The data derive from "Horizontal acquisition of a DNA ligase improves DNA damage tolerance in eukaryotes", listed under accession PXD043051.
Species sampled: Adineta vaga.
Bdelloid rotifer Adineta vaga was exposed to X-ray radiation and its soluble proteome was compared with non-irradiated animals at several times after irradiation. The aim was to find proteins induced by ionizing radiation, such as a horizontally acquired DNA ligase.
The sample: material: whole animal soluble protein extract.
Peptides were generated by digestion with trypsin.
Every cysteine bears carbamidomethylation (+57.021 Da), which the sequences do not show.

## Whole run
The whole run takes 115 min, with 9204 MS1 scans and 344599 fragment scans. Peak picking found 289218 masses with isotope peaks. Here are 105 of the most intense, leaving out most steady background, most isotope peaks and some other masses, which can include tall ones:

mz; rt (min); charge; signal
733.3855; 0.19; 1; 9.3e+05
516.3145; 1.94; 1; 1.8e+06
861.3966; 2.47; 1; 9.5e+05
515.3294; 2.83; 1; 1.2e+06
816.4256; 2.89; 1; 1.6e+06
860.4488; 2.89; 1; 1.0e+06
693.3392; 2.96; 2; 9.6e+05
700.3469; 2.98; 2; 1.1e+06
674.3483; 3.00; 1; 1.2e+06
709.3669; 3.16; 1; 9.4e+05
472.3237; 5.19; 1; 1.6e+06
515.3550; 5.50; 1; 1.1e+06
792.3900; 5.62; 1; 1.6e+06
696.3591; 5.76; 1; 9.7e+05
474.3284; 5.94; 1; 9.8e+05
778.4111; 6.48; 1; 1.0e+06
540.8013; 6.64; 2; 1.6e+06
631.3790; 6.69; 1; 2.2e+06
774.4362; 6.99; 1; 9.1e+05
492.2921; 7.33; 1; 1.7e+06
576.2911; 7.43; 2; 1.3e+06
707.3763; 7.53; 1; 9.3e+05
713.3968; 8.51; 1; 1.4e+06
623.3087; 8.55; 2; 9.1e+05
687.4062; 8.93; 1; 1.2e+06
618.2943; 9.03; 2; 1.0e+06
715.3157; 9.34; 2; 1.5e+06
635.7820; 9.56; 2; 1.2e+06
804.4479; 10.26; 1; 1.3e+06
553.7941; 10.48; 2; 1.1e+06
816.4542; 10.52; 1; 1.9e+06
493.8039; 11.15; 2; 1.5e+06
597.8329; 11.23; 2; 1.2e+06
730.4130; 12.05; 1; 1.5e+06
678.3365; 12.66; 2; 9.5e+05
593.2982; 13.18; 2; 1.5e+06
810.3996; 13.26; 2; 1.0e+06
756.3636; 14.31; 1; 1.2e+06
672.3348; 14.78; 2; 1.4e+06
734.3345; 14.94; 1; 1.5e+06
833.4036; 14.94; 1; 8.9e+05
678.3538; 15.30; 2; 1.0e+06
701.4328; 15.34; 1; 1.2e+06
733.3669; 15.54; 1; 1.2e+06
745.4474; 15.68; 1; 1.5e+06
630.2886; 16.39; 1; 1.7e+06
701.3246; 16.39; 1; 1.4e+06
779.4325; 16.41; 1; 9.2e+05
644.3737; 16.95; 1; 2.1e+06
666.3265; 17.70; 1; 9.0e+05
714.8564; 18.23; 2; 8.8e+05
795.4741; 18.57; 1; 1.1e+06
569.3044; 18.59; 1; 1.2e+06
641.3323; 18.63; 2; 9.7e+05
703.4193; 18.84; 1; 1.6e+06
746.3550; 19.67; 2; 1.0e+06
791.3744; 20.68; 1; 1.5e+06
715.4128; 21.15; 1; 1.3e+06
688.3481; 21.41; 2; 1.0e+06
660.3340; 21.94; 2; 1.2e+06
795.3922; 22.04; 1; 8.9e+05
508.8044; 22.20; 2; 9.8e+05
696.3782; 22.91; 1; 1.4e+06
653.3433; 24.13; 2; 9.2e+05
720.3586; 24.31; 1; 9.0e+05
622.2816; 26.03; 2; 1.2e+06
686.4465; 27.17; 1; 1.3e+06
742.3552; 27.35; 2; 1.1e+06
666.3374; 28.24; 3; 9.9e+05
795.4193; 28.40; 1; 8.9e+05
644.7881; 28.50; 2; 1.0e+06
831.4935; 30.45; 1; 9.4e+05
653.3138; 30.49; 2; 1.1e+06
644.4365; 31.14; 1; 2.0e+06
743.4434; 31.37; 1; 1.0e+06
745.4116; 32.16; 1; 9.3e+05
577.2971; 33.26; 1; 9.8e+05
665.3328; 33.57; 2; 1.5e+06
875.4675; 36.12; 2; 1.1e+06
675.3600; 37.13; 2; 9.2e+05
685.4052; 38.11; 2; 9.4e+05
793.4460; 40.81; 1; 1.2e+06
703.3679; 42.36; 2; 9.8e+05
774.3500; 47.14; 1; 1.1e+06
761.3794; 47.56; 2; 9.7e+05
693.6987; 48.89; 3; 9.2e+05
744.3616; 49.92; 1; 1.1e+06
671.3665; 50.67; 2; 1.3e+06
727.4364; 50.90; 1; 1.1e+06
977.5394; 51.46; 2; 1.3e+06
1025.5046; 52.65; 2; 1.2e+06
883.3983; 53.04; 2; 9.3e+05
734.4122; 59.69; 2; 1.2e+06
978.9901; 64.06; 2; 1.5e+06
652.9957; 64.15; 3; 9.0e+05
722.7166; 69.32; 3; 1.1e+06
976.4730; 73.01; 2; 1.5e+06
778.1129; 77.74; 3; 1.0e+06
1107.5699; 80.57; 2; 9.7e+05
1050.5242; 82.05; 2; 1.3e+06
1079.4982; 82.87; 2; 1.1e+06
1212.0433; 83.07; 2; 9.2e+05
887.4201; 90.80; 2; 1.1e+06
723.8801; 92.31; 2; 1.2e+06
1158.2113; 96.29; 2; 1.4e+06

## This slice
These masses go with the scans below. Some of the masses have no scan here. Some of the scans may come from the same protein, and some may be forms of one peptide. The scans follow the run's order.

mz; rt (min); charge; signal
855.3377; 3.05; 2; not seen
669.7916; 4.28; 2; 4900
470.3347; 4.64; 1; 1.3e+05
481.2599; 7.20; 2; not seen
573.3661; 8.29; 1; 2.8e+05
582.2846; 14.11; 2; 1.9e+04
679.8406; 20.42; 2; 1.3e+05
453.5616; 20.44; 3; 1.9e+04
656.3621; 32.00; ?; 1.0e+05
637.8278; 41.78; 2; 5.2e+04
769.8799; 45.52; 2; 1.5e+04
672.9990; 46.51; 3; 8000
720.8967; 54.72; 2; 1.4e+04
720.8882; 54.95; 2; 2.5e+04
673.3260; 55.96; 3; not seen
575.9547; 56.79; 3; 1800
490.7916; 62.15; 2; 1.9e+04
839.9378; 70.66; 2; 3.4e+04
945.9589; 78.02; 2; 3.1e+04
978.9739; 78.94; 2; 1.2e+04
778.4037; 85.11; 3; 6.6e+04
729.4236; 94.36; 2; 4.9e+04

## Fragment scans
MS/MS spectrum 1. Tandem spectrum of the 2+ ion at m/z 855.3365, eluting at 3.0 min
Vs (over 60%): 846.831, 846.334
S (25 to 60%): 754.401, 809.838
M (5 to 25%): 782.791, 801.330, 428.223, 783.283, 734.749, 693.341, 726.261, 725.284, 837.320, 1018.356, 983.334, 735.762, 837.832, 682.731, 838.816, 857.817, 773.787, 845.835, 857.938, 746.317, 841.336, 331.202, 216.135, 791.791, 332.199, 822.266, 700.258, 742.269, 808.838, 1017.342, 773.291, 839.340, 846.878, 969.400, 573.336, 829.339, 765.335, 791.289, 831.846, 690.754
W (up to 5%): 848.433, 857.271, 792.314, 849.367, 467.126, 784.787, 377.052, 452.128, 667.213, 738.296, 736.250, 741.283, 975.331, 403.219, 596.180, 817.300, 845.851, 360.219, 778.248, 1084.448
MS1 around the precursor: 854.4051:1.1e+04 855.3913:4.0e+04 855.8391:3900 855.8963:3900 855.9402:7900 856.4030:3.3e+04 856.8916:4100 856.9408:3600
Sequences that fit: not identified

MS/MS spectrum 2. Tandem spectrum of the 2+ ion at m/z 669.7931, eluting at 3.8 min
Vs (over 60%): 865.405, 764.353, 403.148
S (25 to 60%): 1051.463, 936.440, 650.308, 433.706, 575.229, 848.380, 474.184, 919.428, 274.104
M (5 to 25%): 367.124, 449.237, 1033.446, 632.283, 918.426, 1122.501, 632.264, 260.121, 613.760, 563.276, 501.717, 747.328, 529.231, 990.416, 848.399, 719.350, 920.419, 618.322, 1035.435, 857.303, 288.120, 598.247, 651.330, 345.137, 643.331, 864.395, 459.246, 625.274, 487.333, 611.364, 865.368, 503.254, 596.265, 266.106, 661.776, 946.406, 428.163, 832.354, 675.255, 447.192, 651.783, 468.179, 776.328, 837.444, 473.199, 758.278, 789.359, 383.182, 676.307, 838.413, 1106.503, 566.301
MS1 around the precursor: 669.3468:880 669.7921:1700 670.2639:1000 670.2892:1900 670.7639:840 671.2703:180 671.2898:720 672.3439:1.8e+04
Sequences that fit:
1. (ac)-SSADATNSNNTSK [0.99]
Source protein: Small ubiquitin-related modifier (EDS130_LOCUS25598, A0A813R655, Adineta ricciae)
Matched peaks: y4+ at 449.24, y5+ at 563.28, y6+ at 650.31, y7+ at 764.35, y8+ at 865.41, y9+ at 936.44, y10+ at 1051.46, y11+ at 1122.50, b3+ at 288.12, b4+ at 403.15, b5+ at 474.18, b6+ at 575.23, y7-NH3+ at 747.33, y8-NH3+ at 848.38, y9-H2O+ at 918.43, y10-H2O+ at 1033.45, y12-H2O++ at 596.27, a3+ at 260.12, SAD internal at 274.10

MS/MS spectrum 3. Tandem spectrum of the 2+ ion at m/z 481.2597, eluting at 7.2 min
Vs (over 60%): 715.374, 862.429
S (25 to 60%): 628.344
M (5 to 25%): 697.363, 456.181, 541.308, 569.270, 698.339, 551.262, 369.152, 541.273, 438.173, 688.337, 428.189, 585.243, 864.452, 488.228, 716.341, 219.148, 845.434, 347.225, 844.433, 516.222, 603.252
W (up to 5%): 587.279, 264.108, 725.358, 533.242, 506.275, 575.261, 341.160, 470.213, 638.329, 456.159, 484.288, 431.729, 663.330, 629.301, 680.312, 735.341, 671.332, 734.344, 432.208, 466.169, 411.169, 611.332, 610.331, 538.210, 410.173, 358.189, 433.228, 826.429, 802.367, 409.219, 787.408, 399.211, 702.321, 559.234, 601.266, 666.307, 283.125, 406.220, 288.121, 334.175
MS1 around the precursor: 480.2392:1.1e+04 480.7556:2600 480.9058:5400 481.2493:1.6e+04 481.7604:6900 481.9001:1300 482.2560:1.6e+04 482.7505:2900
Sequences that fit:
1. VFSSGHSLK [0.99]
Source protein: Enoyl-CoA hydratase domain-containing protein 3, mitochondrial (EDS130_LOCUS23125, A0A813WEM8, Adineta ricciae)
Matched peaks: y3+ at 347.23, y4+ at 484.29, y5+ at 541.31, y6+ at 628.34, y7+ at 715.37, y7++ at 358.19, y8+ at 862.43, y8++ at 431.73, b3+ at 334.18, b7+ at 702.32, y6-H2O+ at 610.33, y7-H2O+ at 697.36, y7-NH3+ at 698.34, y8-H2O+ at 844.43, a2+ at 219.15, SSGH internal at 369.15, y8-H2O+ 13C at 845.43

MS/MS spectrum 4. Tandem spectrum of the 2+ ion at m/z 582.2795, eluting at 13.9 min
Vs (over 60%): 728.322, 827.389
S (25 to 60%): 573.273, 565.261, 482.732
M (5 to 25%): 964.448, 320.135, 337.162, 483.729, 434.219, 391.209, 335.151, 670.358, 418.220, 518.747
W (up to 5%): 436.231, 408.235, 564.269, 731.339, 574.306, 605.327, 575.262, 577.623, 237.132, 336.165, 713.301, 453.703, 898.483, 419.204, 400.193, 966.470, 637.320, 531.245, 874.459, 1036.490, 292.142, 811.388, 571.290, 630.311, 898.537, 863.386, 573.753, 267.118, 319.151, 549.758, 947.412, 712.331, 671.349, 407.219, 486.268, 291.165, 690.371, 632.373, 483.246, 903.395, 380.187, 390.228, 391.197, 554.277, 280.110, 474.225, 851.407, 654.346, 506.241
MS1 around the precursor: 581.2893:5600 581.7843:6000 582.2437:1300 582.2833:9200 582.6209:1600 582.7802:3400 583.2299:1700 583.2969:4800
Sequences that fit:
1. QAHVYMVCR [0.99]
Source protein: Dehydrogenase/reductase SDR family member 12 (EDS130_LOCUS38790, A0A815QNG6, Adineta ricciae)
Matched peaks: y2+ at 335.15, y3+ at 434.22, y4+ at 565.26, y5+ at 728.32, y6+ at 827.39, y7+ at 964.45, y7++ at 482.73, b3+ at 337.16, b4+ at 436.23, b3-H2O+ at 319.15, b3-NH3+ at 320.14, b4-H2O+ at 418.22, b4-NH3+ at 419.20, b6-H2O+ at 712.33, b6-NH3+ at 713.30, b7-H2O+ at 811.39, a4+ at 408.24, precursor-H2O++ at 573.27

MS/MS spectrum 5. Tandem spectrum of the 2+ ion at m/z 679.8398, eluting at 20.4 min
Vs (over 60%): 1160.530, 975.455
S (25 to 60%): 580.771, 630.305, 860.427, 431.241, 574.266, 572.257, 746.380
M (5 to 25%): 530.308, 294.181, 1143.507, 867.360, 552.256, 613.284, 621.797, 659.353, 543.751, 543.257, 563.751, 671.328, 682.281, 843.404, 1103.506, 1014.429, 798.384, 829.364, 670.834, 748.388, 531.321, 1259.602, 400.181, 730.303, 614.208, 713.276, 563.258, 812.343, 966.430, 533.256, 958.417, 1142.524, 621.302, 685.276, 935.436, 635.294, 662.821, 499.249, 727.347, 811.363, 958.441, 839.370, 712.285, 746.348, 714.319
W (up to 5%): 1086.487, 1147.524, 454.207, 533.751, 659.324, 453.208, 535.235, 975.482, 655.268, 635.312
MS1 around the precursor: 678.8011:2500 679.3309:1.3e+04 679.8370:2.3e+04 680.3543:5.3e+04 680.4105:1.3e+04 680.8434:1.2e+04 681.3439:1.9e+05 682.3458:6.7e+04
Sequences that fit:
1. VVGQDNSEVHFK [0.99]
Source protein: Small ubiquitin-related modifier (EDS130_LOCUS25598, A0A813R655, Adineta ricciae)
Matched peaks: y2+ at 294.18, y3+ at 431.24, y4+ at 530.31, y5+ at 659.35, y6+ at 746.38, y7+ at 860.43, y8+ at 975.46, y9+ at 1103.51, y9++ at 552.26, y10+ at 1160.53, y10++ at 580.77, y11+ at 1259.60, y11++ at 630.31, b5+ at 499.25, b6+ at 613.28, b8+ at 829.36, b10++ at 533.26, y7-NH3+ at 843.40, y8-NH3+ at 958.42, y9-NH3+ at 1086.49, y9-H2O++ at 543.26, y9-NH3++ at 543.75, y10-H2O+ at 1142.52, y10-NH3+ at 1143.51, y10-NH3++ at 572.26, y11-H2O++ at 621.30, y11-NH3++ at 621.80, b8-H2O+ at 811.36, b8-NH3+ at 812.34, precursor-H2O++ at 670.83, precursor-NH3++ at 671.33, VGQD internal at 400.18, SEVH internal at 453.21

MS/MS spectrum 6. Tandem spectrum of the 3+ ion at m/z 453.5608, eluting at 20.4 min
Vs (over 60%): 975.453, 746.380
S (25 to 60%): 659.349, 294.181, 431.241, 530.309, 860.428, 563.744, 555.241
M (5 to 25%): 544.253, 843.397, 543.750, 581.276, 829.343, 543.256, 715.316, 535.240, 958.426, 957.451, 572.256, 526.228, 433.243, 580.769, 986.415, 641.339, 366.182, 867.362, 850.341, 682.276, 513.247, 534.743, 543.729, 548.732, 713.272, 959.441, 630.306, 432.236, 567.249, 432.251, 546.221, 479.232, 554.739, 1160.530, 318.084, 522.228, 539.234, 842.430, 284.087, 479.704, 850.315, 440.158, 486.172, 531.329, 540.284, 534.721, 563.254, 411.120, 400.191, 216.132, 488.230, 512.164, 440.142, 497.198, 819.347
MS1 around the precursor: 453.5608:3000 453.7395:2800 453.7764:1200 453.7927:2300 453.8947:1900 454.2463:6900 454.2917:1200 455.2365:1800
The same neutral mass as scan 5, in a different charge state and at about the same time. Shared peaks include that scan's y4+, y5+, y6+, y7+, y8+, y10+, y10++ and y11++.
Sequences that fit:
1. VVGQDNSEVHFK [0.99]
Source protein: Small ubiquitin-related modifier (EDS130_LOCUS25598, A0A813R655, Adineta ricciae)
Matched peaks: y2+ at 294.18, y3+ at 431.24, y4+ at 530.31, y5+ at 659.35, y6+ at 746.38, y7+ at 860.43, y8+ at 975.45, y8++ at 488.23, y10+ at 1160.53, y10++ at 580.77, y11++ at 630.31, y5-H2O+ at 641.34, y7-NH3+ at 843.40, y8-H2O+ at 957.45, y8-NH3+ at 958.43, y9-H2O++ at 543.26, y9-NH3++ at 543.75, y10-NH3++ at 572.26, EVHF internal at 513.25, y9-NH3++ 13C at 544.25, y10++ 13C at 581.28

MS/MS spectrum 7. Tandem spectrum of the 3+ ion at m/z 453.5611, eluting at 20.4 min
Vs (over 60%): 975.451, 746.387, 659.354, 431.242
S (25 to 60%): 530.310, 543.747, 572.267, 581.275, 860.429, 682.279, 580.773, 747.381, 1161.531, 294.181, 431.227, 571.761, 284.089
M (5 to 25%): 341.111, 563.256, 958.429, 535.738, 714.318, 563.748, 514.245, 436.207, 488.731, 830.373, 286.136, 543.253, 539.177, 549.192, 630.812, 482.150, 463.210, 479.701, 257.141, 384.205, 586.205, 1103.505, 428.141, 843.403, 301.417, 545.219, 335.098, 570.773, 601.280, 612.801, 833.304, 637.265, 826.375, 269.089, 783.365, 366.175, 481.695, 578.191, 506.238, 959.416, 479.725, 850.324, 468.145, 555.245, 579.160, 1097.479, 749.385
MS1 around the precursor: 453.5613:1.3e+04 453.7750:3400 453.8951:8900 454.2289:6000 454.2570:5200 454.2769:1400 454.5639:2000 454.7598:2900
The same precursor as scan 6 and at about the same time. Recurring here: scan 6's y2+, y3+, y4+, y5+, y6+, y7+, y8+ and y10++.
Sequences that fit:
1. VVGQDNSEVHFK [0.99]
Source protein: Small ubiquitin-related modifier (EDS130_LOCUS25598, A0A813R655, Adineta ricciae)
Matched peaks: y2+ at 294.18, y3+ at 431.24, y4+ at 530.31, y5+ at 659.35, y6+ at 746.39, y7+ at 860.43, y8+ at 975.45, y9+ at 1103.51, y10++ at 580.77, y7-NH3+ at 843.40, y8-NH3+ at 958.43, y9-H2O++ at 543.25, y9-NH3++ at 543.75, y10-H2O++ at 571.76, EVH internal at 366.18, VHF internal at 384.21

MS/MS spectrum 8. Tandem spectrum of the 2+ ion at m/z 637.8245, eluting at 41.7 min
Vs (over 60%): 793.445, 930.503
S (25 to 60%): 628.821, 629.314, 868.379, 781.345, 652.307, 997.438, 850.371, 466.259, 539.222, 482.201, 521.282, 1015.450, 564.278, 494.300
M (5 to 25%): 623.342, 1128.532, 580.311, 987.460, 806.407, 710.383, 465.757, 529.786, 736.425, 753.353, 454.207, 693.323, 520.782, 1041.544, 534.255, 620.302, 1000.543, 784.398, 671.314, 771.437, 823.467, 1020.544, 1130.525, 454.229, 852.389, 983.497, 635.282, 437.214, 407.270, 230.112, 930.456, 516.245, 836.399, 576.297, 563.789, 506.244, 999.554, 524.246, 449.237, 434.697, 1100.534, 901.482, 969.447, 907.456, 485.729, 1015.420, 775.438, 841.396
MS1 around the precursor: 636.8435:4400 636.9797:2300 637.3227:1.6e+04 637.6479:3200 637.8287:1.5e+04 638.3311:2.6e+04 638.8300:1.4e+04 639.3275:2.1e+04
Sequences that fit: unidentified

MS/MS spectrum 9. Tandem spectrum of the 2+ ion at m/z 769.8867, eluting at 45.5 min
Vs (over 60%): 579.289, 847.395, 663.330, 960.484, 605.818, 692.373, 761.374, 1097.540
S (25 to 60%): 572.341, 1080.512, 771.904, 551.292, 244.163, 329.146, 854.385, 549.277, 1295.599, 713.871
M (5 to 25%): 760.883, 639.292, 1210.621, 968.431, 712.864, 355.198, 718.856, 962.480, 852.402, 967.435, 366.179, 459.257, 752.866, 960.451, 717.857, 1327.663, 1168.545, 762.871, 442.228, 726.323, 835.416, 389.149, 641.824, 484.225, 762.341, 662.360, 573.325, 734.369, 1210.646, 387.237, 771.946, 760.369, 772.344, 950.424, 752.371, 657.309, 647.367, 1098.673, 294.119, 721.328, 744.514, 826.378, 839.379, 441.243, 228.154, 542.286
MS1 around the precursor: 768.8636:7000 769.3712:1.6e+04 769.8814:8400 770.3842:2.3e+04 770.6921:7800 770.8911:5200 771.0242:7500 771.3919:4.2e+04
Sequences that fit:
1. NVDLHICDLSQPK [0.99]
Source protein: Dehydrogenase/reductase SDR family member 12 (EDS130_LOCUS38790, A0A815QNG6, Adineta ricciae)
Matched peaks: y2+ at 244.16, y4+ at 459.26, y5+ at 572.34, y7+ at 847.40, y8+ at 960.48, y9+ at 1097.54, y9++ at 549.28, y10+ at 1210.62, y10++ at 605.82, y11++ at 663.33, y12++ at 712.86, b3+ at 329.15, b4+ at 442.23, b5+ at 579.29, b6+ at 692.37, b7+ at 852.40, b8+ at 967.44, b8++ at 484.23, b9+ at 1080.51, b11+ at 1295.60, y3-NH3+ at 355.20, y4-H2O+ at 441.24, b11-H2O++ at 639.29, a5+ at 551.29, precursor-H2O++ at 760.88, precursor-NH3++ at 761.37, DLH internal at 366.18, ICD internal at 389.15, b8+ 13C at 968.43

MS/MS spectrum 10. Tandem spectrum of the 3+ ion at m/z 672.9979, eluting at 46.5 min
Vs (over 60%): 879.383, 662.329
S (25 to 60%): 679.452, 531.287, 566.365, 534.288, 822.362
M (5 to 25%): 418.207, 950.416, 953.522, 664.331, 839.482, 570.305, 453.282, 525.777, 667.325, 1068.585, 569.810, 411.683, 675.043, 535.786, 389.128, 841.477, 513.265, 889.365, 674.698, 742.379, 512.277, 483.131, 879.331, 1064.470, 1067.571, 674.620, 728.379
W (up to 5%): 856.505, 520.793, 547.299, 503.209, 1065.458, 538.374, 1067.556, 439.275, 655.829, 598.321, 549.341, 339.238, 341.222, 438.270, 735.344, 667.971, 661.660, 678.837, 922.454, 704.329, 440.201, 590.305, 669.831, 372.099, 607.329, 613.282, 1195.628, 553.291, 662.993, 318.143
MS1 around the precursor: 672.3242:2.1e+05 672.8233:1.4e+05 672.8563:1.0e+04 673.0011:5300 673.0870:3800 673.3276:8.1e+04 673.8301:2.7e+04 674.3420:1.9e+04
Sequences that fit:
1. KPLNILCNNAGCMINER [0.99]
Source protein: a variant or close relative of Dehydrogenase/reductase SDR family member 12 (EDS130_LOCUS38790, A0A815QNG6, Adineta ricciae)
Matched peaks: y3+ at 418.21, y4+ at 531.29, y5+ at 662.33, y6+ at 822.36, y6++ at 411.68, y7+ at 879.38, y7++ at 440.20, y8+ at 950.42, y9+ at 1064.47, b3+ at 339.24, b4+ at 453.28, b5+ at 566.37, b6+ at 679.45, b7+ at 839.48, b8+ at 953.52, b9+ at 1067.57, b9++ at 534.29, b10++ at 569.81, b11+ at 1195.63, b11++ at 598.32, b5-NH3+ at 549.34, b9-NH3++ at 525.78, b12-NH3++ at 669.83, b13-NH3++ at 735.34, a5+ at 538.37, precursor-NH3+++ at 667.33, LNI internal at 341.22, CNN internal at 389.13, PLNI internal at 438.27

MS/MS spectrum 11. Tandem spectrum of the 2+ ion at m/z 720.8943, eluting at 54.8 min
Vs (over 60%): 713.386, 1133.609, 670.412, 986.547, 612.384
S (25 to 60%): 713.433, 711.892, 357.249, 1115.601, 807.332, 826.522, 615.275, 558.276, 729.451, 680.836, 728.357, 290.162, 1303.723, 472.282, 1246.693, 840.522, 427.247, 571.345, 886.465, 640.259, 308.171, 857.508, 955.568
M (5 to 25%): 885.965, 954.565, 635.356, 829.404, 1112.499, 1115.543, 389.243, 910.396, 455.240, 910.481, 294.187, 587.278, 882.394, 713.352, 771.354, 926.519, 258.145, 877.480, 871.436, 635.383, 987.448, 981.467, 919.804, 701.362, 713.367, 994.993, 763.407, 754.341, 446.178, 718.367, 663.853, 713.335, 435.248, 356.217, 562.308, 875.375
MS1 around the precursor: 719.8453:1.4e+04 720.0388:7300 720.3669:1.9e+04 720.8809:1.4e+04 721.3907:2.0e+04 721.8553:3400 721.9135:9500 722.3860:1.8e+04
Sequences that fit:
1. HGLFCITPAVAVR [0.99]
Source protein: Enoyl-CoA hydratase domain-containing protein 3, mitochondrial (EDS130_LOCUS23125, A0A813WEM8, Adineta ricciae)
Matched peaks: y6+ at 612.38, y7+ at 713.43, y8+ at 826.52, y9+ at 986.55, y10+ at 1133.61, y11+ at 1246.69, y12+ at 1303.72, b3+ at 308.17, b4+ at 455.24, b5+ at 615.28, b6+ at 728.36, b7+ at 829.40, y10-H2O+ at 1115.60, b3-H2O+ at 290.16, a4+ at 427.25, a5+ at 587.28, precursor-H2O++ at 711.89

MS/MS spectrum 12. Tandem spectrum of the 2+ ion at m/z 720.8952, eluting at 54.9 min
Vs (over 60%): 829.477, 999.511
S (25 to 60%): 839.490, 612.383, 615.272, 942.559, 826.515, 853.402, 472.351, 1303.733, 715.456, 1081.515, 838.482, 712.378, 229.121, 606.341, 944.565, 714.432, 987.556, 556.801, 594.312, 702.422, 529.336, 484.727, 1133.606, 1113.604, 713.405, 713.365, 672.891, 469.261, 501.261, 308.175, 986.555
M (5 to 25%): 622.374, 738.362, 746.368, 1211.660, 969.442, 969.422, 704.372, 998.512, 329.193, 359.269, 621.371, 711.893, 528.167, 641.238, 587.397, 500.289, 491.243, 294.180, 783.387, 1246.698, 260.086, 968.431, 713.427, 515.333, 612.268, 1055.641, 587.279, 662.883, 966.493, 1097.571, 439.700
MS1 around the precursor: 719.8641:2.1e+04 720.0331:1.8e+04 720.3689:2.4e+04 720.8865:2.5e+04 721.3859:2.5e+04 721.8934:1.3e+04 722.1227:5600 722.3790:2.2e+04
Same precursor as scan 11 and at about the same time. Recurring here: that scan's b5+, y6+, y7+, y8+, y9+, y10+, y11+ and y12+.
Sequences that fit:
1. HGLFCITPAVAVR [0.99]
Source protein: Enoyl-CoA hydratase domain-containing protein 3, mitochondrial (EDS130_LOCUS23125, A0A813WEM8, Adineta ricciae)
Matched peaks: y5+ at 515.33, y6+ at 612.38, y7+ at 713.43, y8+ at 826.52, y9+ at 986.56, y10+ at 1133.61, y11+ at 1246.70, y12+ at 1303.73, b3+ at 308.18, b5+ at 615.27, a5+ at 587.28, precursor-H2O++ at 711.89, precursor-NH3++ at 712.38
Probably co-isolated: DLVLCHNDLLVK/2 at m/z 719.89, with y3+ at 359.27, y4+ at 472.35, b6+ at 738.36, y7+ at 838.48, y8+ at 998.51

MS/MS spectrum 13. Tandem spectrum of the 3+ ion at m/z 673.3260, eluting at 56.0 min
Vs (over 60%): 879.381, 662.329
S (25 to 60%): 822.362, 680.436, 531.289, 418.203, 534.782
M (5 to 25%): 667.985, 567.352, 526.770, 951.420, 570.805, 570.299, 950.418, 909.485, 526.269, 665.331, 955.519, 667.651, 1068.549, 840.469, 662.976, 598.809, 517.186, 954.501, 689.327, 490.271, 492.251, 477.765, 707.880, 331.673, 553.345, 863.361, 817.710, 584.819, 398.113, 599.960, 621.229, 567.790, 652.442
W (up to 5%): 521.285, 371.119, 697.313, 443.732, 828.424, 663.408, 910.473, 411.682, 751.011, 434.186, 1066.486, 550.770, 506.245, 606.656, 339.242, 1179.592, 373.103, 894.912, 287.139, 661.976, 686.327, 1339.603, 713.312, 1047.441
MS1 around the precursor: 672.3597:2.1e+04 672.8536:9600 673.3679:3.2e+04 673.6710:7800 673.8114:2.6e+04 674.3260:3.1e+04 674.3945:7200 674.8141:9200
Against scan 10, the neutral mass is about 0.98 Da heavier. Shared peaks include scan 10's b3+, y3+, y4+, y5+, y6+, y6++, y7+ and y8+. Moved by the same mass: scan 10's b5+ to 567.35, b6+ to 680.44, b7+ to 840.47, b8+ to 954.50, b9+ to 1068.55.
Sequences that fit:
1. KPLN(deam)ILCNNAGCMINER [0.95]
Source protein: a variant or close relative of Dehydrogenase/reductase SDR family member 12 (EDS130_LOCUS38790, A0A815QNG6, Adineta ricciae)
Matched peaks: y3+ at 418.20, y4+ at 531.29, y5+ at 662.33, y5++ at 331.67, y6+ at 822.36, y6++ at 411.68, y7+ at 879.38, y8+ at 950.42, b3+ at 339.24, b5+ at 567.35, b6+ at 680.44, b7+ at 840.47, b8+ at 954.50, b8++ at 477.77, b9+ at 1068.55, b9++ at 534.78, b10++ at 570.30, b11++ at 598.81, y2-NH3+ at 287.14, y9-NH3+ at 1047.44, b6-NH3+ at 663.41, b9-NH3++ at 526.27, b11-NH3+ at 1179.59, b12-NH3+ at 1339.60, a6+ at 652.44, precursor-NH3+++ at 667.65, b10++ 13C at 570.81, precursor-NH3+++ 13C at 667.99

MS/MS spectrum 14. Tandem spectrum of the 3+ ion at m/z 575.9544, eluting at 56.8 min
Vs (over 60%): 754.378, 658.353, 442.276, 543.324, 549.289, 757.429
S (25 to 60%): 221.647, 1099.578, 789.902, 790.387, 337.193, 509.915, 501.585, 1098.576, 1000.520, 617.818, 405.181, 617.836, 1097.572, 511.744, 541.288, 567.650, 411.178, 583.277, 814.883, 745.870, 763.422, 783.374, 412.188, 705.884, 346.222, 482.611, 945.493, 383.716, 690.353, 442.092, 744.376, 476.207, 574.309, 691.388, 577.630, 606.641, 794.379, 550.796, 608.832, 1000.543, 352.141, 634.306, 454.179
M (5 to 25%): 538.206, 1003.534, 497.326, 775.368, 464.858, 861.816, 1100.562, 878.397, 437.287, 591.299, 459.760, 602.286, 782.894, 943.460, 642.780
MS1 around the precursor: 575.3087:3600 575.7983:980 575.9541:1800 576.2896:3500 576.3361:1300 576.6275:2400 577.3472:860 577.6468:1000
Sequences that fit:
1. FASWHPGWVDTPAVR [0.99]
Source protein: Dehydrogenase/reductase SDR family member 12 (EDS130_LOCUS38790, A0A815QNG6, Adineta ricciae)
Matched peaks: y4+ at 442.28, y5+ at 543.32, y6+ at 658.35, y7+ at 757.43, y9+ at 1000.52, y10+ at 1097.57, y10++ at 549.29, y11++ at 617.82, y13++ at 754.38, y14++ at 789.90, y13-NH3++ at 745.87, SWH internal at 411.18, y10+ 13C at 1098.58, y10+ 13C2 at 1099.58

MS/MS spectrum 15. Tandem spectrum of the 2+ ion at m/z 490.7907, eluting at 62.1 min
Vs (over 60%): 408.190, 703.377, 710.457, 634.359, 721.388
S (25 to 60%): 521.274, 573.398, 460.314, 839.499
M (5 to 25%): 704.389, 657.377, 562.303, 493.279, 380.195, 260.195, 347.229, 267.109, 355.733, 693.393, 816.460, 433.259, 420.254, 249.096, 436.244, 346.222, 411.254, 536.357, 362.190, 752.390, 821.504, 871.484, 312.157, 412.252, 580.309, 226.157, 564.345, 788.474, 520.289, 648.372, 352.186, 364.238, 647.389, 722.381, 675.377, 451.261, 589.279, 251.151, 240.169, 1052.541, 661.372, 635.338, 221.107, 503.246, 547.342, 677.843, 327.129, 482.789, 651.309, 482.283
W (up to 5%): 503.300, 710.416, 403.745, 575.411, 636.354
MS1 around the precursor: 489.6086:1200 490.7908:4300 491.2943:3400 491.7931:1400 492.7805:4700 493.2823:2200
Sequences that fit:
1. (ac)-VEHLLSIK [0.50]
2. (ac)-VEHLISLK [0.50]
Source protein: Uncharacterized protein (XAT740_LOCUS29360, A0A815E6G0, Adineta ricciae)
Matched peaks (top candidate): y2+ at 260.20, y3+ at 347.23, y4+ at 460.31, y5+ at 573.40, y6+ at 710.46, y6++ at 355.73, y7+ at 839.50, y7++ at 420.25, b3+ at 408.19, b4+ at 521.27, b5+ at 634.36, b6+ at 721.39, y7-H2O++ at 411.25, b6-H2O+ at 703.38, b7-H2O+ at 816.46, a3+ at 380.20, a4+ at 493.28, a6+ at 693.39, precursor-NH3++ at 482.28, EH-H2O internal at 249.10, HL internal at 251.15, EH internal at 267.11, HLL internal at 364.24, precursor-NH3++ 13C at 482.79

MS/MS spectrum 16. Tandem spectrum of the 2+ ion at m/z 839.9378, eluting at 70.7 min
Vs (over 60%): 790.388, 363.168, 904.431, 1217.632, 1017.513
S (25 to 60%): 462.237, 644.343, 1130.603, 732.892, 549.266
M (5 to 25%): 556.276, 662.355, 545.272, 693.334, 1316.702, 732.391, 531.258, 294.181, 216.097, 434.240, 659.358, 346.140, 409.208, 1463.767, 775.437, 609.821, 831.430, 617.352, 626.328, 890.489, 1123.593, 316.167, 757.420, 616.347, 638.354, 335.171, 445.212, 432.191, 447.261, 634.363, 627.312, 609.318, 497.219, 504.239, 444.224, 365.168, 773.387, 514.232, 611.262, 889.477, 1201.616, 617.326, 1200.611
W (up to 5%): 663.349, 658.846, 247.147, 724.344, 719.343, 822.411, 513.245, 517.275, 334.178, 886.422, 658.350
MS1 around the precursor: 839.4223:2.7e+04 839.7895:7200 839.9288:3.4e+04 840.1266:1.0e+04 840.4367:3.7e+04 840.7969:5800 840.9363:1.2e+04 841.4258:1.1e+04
Sequences that fit:
1. SQFVSIINPHFDFK [0.75]
2. something unlisted [0.25]
Matched peaks: y2+ at 294.18, y3+ at 409.21, y4+ at 556.28, y5+ at 693.33, y6+ at 790.39, y7+ at 904.43, y8+ at 1017.51, y9+ at 1130.60, y10+ at 1217.63, y10++ at 609.32, y11+ at 1316.70, y11++ at 658.85, y12+ at 1463.77, y12++ at 732.39, b2+ at 216.10, b3+ at 363.17, b4+ at 462.24, b5+ at 549.27, b6+ at 662.36, b7+ at 775.44, b8+ at 889.48, b10+ at 1123.59, y7-H2O+ at 886.42, y10-NH3+ at 1200.61, b3-NH3+ at 346.14, b4-H2O+ at 444.22, b4-NH3+ at 445.21, b5-H2O+ at 531.26, b6-H2O+ at 644.34, b7-H2O+ at 757.42, b11-NH3++ at 627.31, a3+ at 335.17, a4+ at 434.24, FVS-H2O internal at 316.17, FVS internal at 334.18, FVSI internal at 447.26, y12++ 13C at 732.89, y10-NH3+ 13C at 1201.62

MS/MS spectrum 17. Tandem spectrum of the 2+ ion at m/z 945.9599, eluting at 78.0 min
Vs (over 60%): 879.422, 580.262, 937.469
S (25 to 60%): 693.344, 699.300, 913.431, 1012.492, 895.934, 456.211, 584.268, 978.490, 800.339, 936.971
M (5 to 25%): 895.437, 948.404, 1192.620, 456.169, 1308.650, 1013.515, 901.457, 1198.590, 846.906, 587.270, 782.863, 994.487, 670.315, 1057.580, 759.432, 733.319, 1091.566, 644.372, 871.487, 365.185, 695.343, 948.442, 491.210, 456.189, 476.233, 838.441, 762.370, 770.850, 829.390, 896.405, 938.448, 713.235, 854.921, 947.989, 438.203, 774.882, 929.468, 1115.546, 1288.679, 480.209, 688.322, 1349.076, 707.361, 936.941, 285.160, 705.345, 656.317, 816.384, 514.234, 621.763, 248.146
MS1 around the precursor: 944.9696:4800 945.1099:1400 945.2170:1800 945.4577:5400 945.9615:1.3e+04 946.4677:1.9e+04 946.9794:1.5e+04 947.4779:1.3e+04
Sequences that fit:
1. TPEQGADTLVWLCCLK [0.99]
Source protein: Dehydrogenase/reductase SDR family member 12 (EDS130_LOCUS38790, A0A815QNG6, Adineta ricciae)
Matched peaks: y4+ at 580.26, y5+ at 693.34, y6+ at 879.42, y7+ at 978.49, y8+ at 1091.57, y9+ at 1192.62, y14++ at 846.91, y15++ at 895.44, b4+ at 456.21, b6+ at 584.27, b7+ at 699.30, b8+ at 800.34, b9+ at 913.43, b10+ at 1012.49, b11+ at 1198.59, b4-H2O+ at 438.20, b9-NH3+ at 896.41, b10-H2O+ at 994.49, precursor-H2O++ at 936.94, y15++ 13C at 895.93

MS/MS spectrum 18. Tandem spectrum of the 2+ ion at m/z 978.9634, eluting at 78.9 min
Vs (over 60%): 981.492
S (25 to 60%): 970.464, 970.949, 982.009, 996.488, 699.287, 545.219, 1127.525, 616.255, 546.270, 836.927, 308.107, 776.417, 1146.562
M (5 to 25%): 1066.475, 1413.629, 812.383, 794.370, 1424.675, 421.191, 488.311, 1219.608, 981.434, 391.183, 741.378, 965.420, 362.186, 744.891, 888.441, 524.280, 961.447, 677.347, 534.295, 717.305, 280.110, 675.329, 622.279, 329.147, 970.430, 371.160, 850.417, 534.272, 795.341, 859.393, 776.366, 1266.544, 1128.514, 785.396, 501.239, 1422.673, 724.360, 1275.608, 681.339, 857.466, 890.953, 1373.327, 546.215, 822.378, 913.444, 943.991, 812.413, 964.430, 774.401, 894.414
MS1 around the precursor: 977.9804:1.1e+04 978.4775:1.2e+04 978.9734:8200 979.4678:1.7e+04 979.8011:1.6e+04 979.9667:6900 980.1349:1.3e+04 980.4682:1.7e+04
Sequences that fit:
1. NDVDTATIMANTWTTFR [0.90]
Source protein: Semaphorin-2A (EDS130_LOCUS21141, A0A813RUH7, Adineta ricciae)
Matched peaks: y4+ at 524.28, y8+ at 996.49, y9+ at 1127.53, b3+ at 329.15, b5+ at 545.22, b6+ at 616.26, b7+ at 717.31, b7-H2O+ at 699.29, b8-H2O+ at 812.38
Probably co-isolated: GGGAFGVFEATDDLSDICK/2 at m/z 979.95, with b9+ at 822.38, y8+ at 965.42, y9+ at 1066.48, y11+ at 1266.54

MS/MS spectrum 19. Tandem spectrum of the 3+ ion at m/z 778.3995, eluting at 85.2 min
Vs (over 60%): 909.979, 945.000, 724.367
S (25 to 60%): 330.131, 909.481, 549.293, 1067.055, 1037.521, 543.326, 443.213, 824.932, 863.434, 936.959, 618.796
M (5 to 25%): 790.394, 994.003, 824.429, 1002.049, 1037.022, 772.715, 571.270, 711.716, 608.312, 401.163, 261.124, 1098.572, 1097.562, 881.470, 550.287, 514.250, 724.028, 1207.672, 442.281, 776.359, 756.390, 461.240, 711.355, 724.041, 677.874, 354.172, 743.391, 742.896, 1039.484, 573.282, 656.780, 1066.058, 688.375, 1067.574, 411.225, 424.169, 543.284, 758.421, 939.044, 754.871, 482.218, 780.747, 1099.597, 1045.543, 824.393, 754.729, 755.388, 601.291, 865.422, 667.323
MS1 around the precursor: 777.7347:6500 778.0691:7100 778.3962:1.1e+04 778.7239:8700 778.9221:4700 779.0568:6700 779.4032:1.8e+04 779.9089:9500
Relative to scan 14, this peptide measures about 607.34 Da heavier. Shared peaks include scan 14's y4+, y5+, y10+ and y10++.
Sequences that fit:
1. YPSIFFASWHPGWVDTPAVR [0.90]
Source protein: Dehydrogenase/reductase SDR family member 12 (EDS130_LOCUS38790, A0A815QNG6, Adineta ricciae)
Matched peaks: y4+ at 442.28, y5+ at 543.33, y10+ at 1097.56, y10++ at 549.29, y15++ at 863.43, y16++ at 936.96, y18++ at 1037.02, b2+ at 261.12, b4+ at 461.24, b5+ at 608.31, b6+ at 755.39, b10++ at 618.80, b11++ at 667.32, precursor-NH3+++ at 772.72, ASWH internal at 482.22, y18++ 13C at 1037.52, y10+ 13C at 1098.57

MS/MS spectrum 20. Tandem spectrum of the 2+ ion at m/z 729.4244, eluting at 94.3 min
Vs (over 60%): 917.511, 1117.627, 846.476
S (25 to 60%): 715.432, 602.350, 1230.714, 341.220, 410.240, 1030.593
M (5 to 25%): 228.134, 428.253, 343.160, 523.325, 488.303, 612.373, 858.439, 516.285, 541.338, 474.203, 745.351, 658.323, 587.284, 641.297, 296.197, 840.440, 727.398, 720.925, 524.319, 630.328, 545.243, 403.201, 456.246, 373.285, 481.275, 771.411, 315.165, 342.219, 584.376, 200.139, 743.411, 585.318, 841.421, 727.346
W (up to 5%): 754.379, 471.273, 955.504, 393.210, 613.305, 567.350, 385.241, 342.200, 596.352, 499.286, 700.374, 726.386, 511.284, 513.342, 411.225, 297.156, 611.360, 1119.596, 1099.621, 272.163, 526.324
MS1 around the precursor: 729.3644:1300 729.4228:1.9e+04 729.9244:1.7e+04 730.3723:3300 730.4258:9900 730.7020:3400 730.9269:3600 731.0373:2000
Sequences that fit:
1. NILSLAMINDLIK [0.99]
Source protein: Enoyl-CoA hydratase domain-containing protein 3, mitochondrial (EDS130_LOCUS23125, A0A813WEM8, Adineta ricciae)
Matched peaks: y3+ at 373.29, y4+ at 488.30, y5+ at 602.35, y6+ at 715.43, y7+ at 846.48, y8+ at 917.51, y9+ at 1030.59, y10+ at 1117.63, y11+ at 1230.71, b2+ at 228.13, b3+ at 341.22, b4+ at 428.25, b5+ at 541.34, b6+ at 612.37, b7+ at 743.41, y5-NH3+ at 585.32, y10-H2O+ at 1099.62, b4-H2O+ at 410.24, b4-NH3+ at 411.23, b5-H2O+ at 523.33, b7-NH3+ at 726.39, a2+ at 200.14, a5+ at 513.34, a6+ at 584.38, SLA internal at 272.16, DLI internal at 342.20, IND internal at 343.16, SLAM internal at 403.20, INDL internal at 456.25, MIND internal at 474.20

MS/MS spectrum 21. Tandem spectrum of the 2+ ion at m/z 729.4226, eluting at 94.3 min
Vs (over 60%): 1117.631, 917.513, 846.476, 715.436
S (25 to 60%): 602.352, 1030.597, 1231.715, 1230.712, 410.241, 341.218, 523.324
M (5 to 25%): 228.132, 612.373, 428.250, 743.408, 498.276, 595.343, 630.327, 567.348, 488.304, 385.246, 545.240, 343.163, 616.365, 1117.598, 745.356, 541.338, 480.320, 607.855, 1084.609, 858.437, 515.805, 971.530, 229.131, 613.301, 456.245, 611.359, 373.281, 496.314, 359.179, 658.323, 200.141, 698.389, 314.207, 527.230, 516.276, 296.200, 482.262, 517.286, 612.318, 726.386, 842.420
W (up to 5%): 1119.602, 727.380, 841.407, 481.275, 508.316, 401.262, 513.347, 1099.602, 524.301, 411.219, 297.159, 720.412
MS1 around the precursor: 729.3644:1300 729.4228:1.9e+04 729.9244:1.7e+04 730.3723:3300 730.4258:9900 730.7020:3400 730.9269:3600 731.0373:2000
The same precursor as scan 20 and at about the same time. Recurring here: that scan's y4+, y5+, y6+, y7+, y8+, y9+, y10+ and y11+.
Sequences that fit:
1. NILSLAMINDLIK [0.99]
Source protein: Enoyl-CoA hydratase domain-containing protein 3, mitochondrial (EDS130_LOCUS23125, A0A813WEM8, Adineta ricciae)
Matched peaks: y3+ at 373.28, y4+ at 488.30, y5+ at 602.35, y6+ at 715.44, y7+ at 846.48, y8+ at 917.51, y9+ at 1030.60, y9++ at 515.81, y10+ at 1117.63, y11+ at 1230.71, b2+ at 228.13, b3+ at 341.22, b4+ at 428.25, b5+ at 541.34, b6+ at 612.37, b7+ at 743.41, b4-H2O+ at 410.24, b4-NH3+ at 411.22, b5-H2O+ at 523.32, b5-NH3+ at 524.30, b6-NH3+ at 595.34, b7-NH3+ at 726.39, a2+ at 200.14, precursor-H2O++ at 720.41, ILS internal at 314.21, IND internal at 343.16, LSLA internal at 385.25, INDL internal at 456.25, y11+ 13C at 1231.72

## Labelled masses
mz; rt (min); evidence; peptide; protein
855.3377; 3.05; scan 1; no label; -
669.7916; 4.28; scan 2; (ac)-SSADATNSNNTSK; Small ubiquitin-related modifier (A0A813R655)
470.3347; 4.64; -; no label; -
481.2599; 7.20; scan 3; VFSSGHSLK; Enoyl-CoA hydratase domain-containing protein 3, mitochondrial (A0A813WEM8)
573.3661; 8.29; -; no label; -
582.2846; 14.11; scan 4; QAHVYMVCR; Dehydrogenase/reductase SDR family member 12 (A0A815QNG6)
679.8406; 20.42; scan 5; VVGQDNSEVHFK; Small ubiquitin-related modifier (A0A813R655)
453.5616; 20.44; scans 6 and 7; VVGQDNSEVHFK; Small ubiquitin-related modifier (A0A813R655)
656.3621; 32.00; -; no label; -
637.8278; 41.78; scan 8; no label; -
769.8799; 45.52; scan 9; NVDLHICDLSQPK; Dehydrogenase/reductase SDR family member 12 (A0A815QNG6)
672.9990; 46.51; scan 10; KPLNILCNNAGCMINER; a variant or close relative of Dehydrogenase/reductase SDR family member 12 (A0A815QNG6)
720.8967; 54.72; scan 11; HGLFCITPAVAVR; Enoyl-CoA hydratase domain-containing protein 3, mitochondrial (A0A813WEM8)
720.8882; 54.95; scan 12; HGLFCITPAVAVR; Enoyl-CoA hydratase domain-containing protein 3, mitochondrial (A0A813WEM8)
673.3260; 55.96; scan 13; KPLN(deam)ILCNNAGCMINER; a variant or close relative of Dehydrogenase/reductase SDR family member 12 (A0A815QNG6)
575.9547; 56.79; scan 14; FASWHPGWVDTPAVR; Dehydrogenase/reductase SDR family member 12 (A0A815QNG6)
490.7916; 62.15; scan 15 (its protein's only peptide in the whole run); (ac)-VEHLLSIK (I or L uncertain); Uncharacterized protein (A0A815E6G0) (rests on one peptide)
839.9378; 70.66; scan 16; SQFVSIINPHFDFK (uncertain); -
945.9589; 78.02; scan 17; TPEQGADTLVWLCCLK; Dehydrogenase/reductase SDR family member 12 (A0A815QNG6)
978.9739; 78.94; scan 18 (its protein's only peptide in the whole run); NDVDTATIMANTWTTFR; Semaphorin-2A (A0A813RUH7) (rests on one peptide)
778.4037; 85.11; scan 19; YPSIFFASWHPGWVDTPAVR; Dehydrogenase/reductase SDR family member 12 (A0A815QNG6)
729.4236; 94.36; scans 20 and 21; NILSLAMINDLIK; Enoyl-CoA hydratase domain-containing protein 3, mitochondrial (A0A813WEM8)

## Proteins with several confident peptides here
- Scans 2, 5, 6 and 7: 2 peptides of Small ubiquitin-related modifier (EDS130_LOCUS25598, A0A813R655, Adineta ricciae). These scans cover residues 2-14 and 23-34 of its 96 residues.
- Scans 3, 11, 12, 20 and 21: 3 peptides of Enoyl-CoA hydratase domain-containing protein 3, mitochondrial (EDS130_LOCUS23125, A0A813WEM8, Adineta ricciae). These scans cover residues 52-64, 85-93 and 162-174 of its 290 residues.
- Scans 4, 9, 10, 13, 14, 17 and 19: 6 peptides of Dehydrogenase/reductase SDR family member 12 (EDS130_LOCUS38790, A0A815QNG6, Adineta ricciae) or of its close relatives.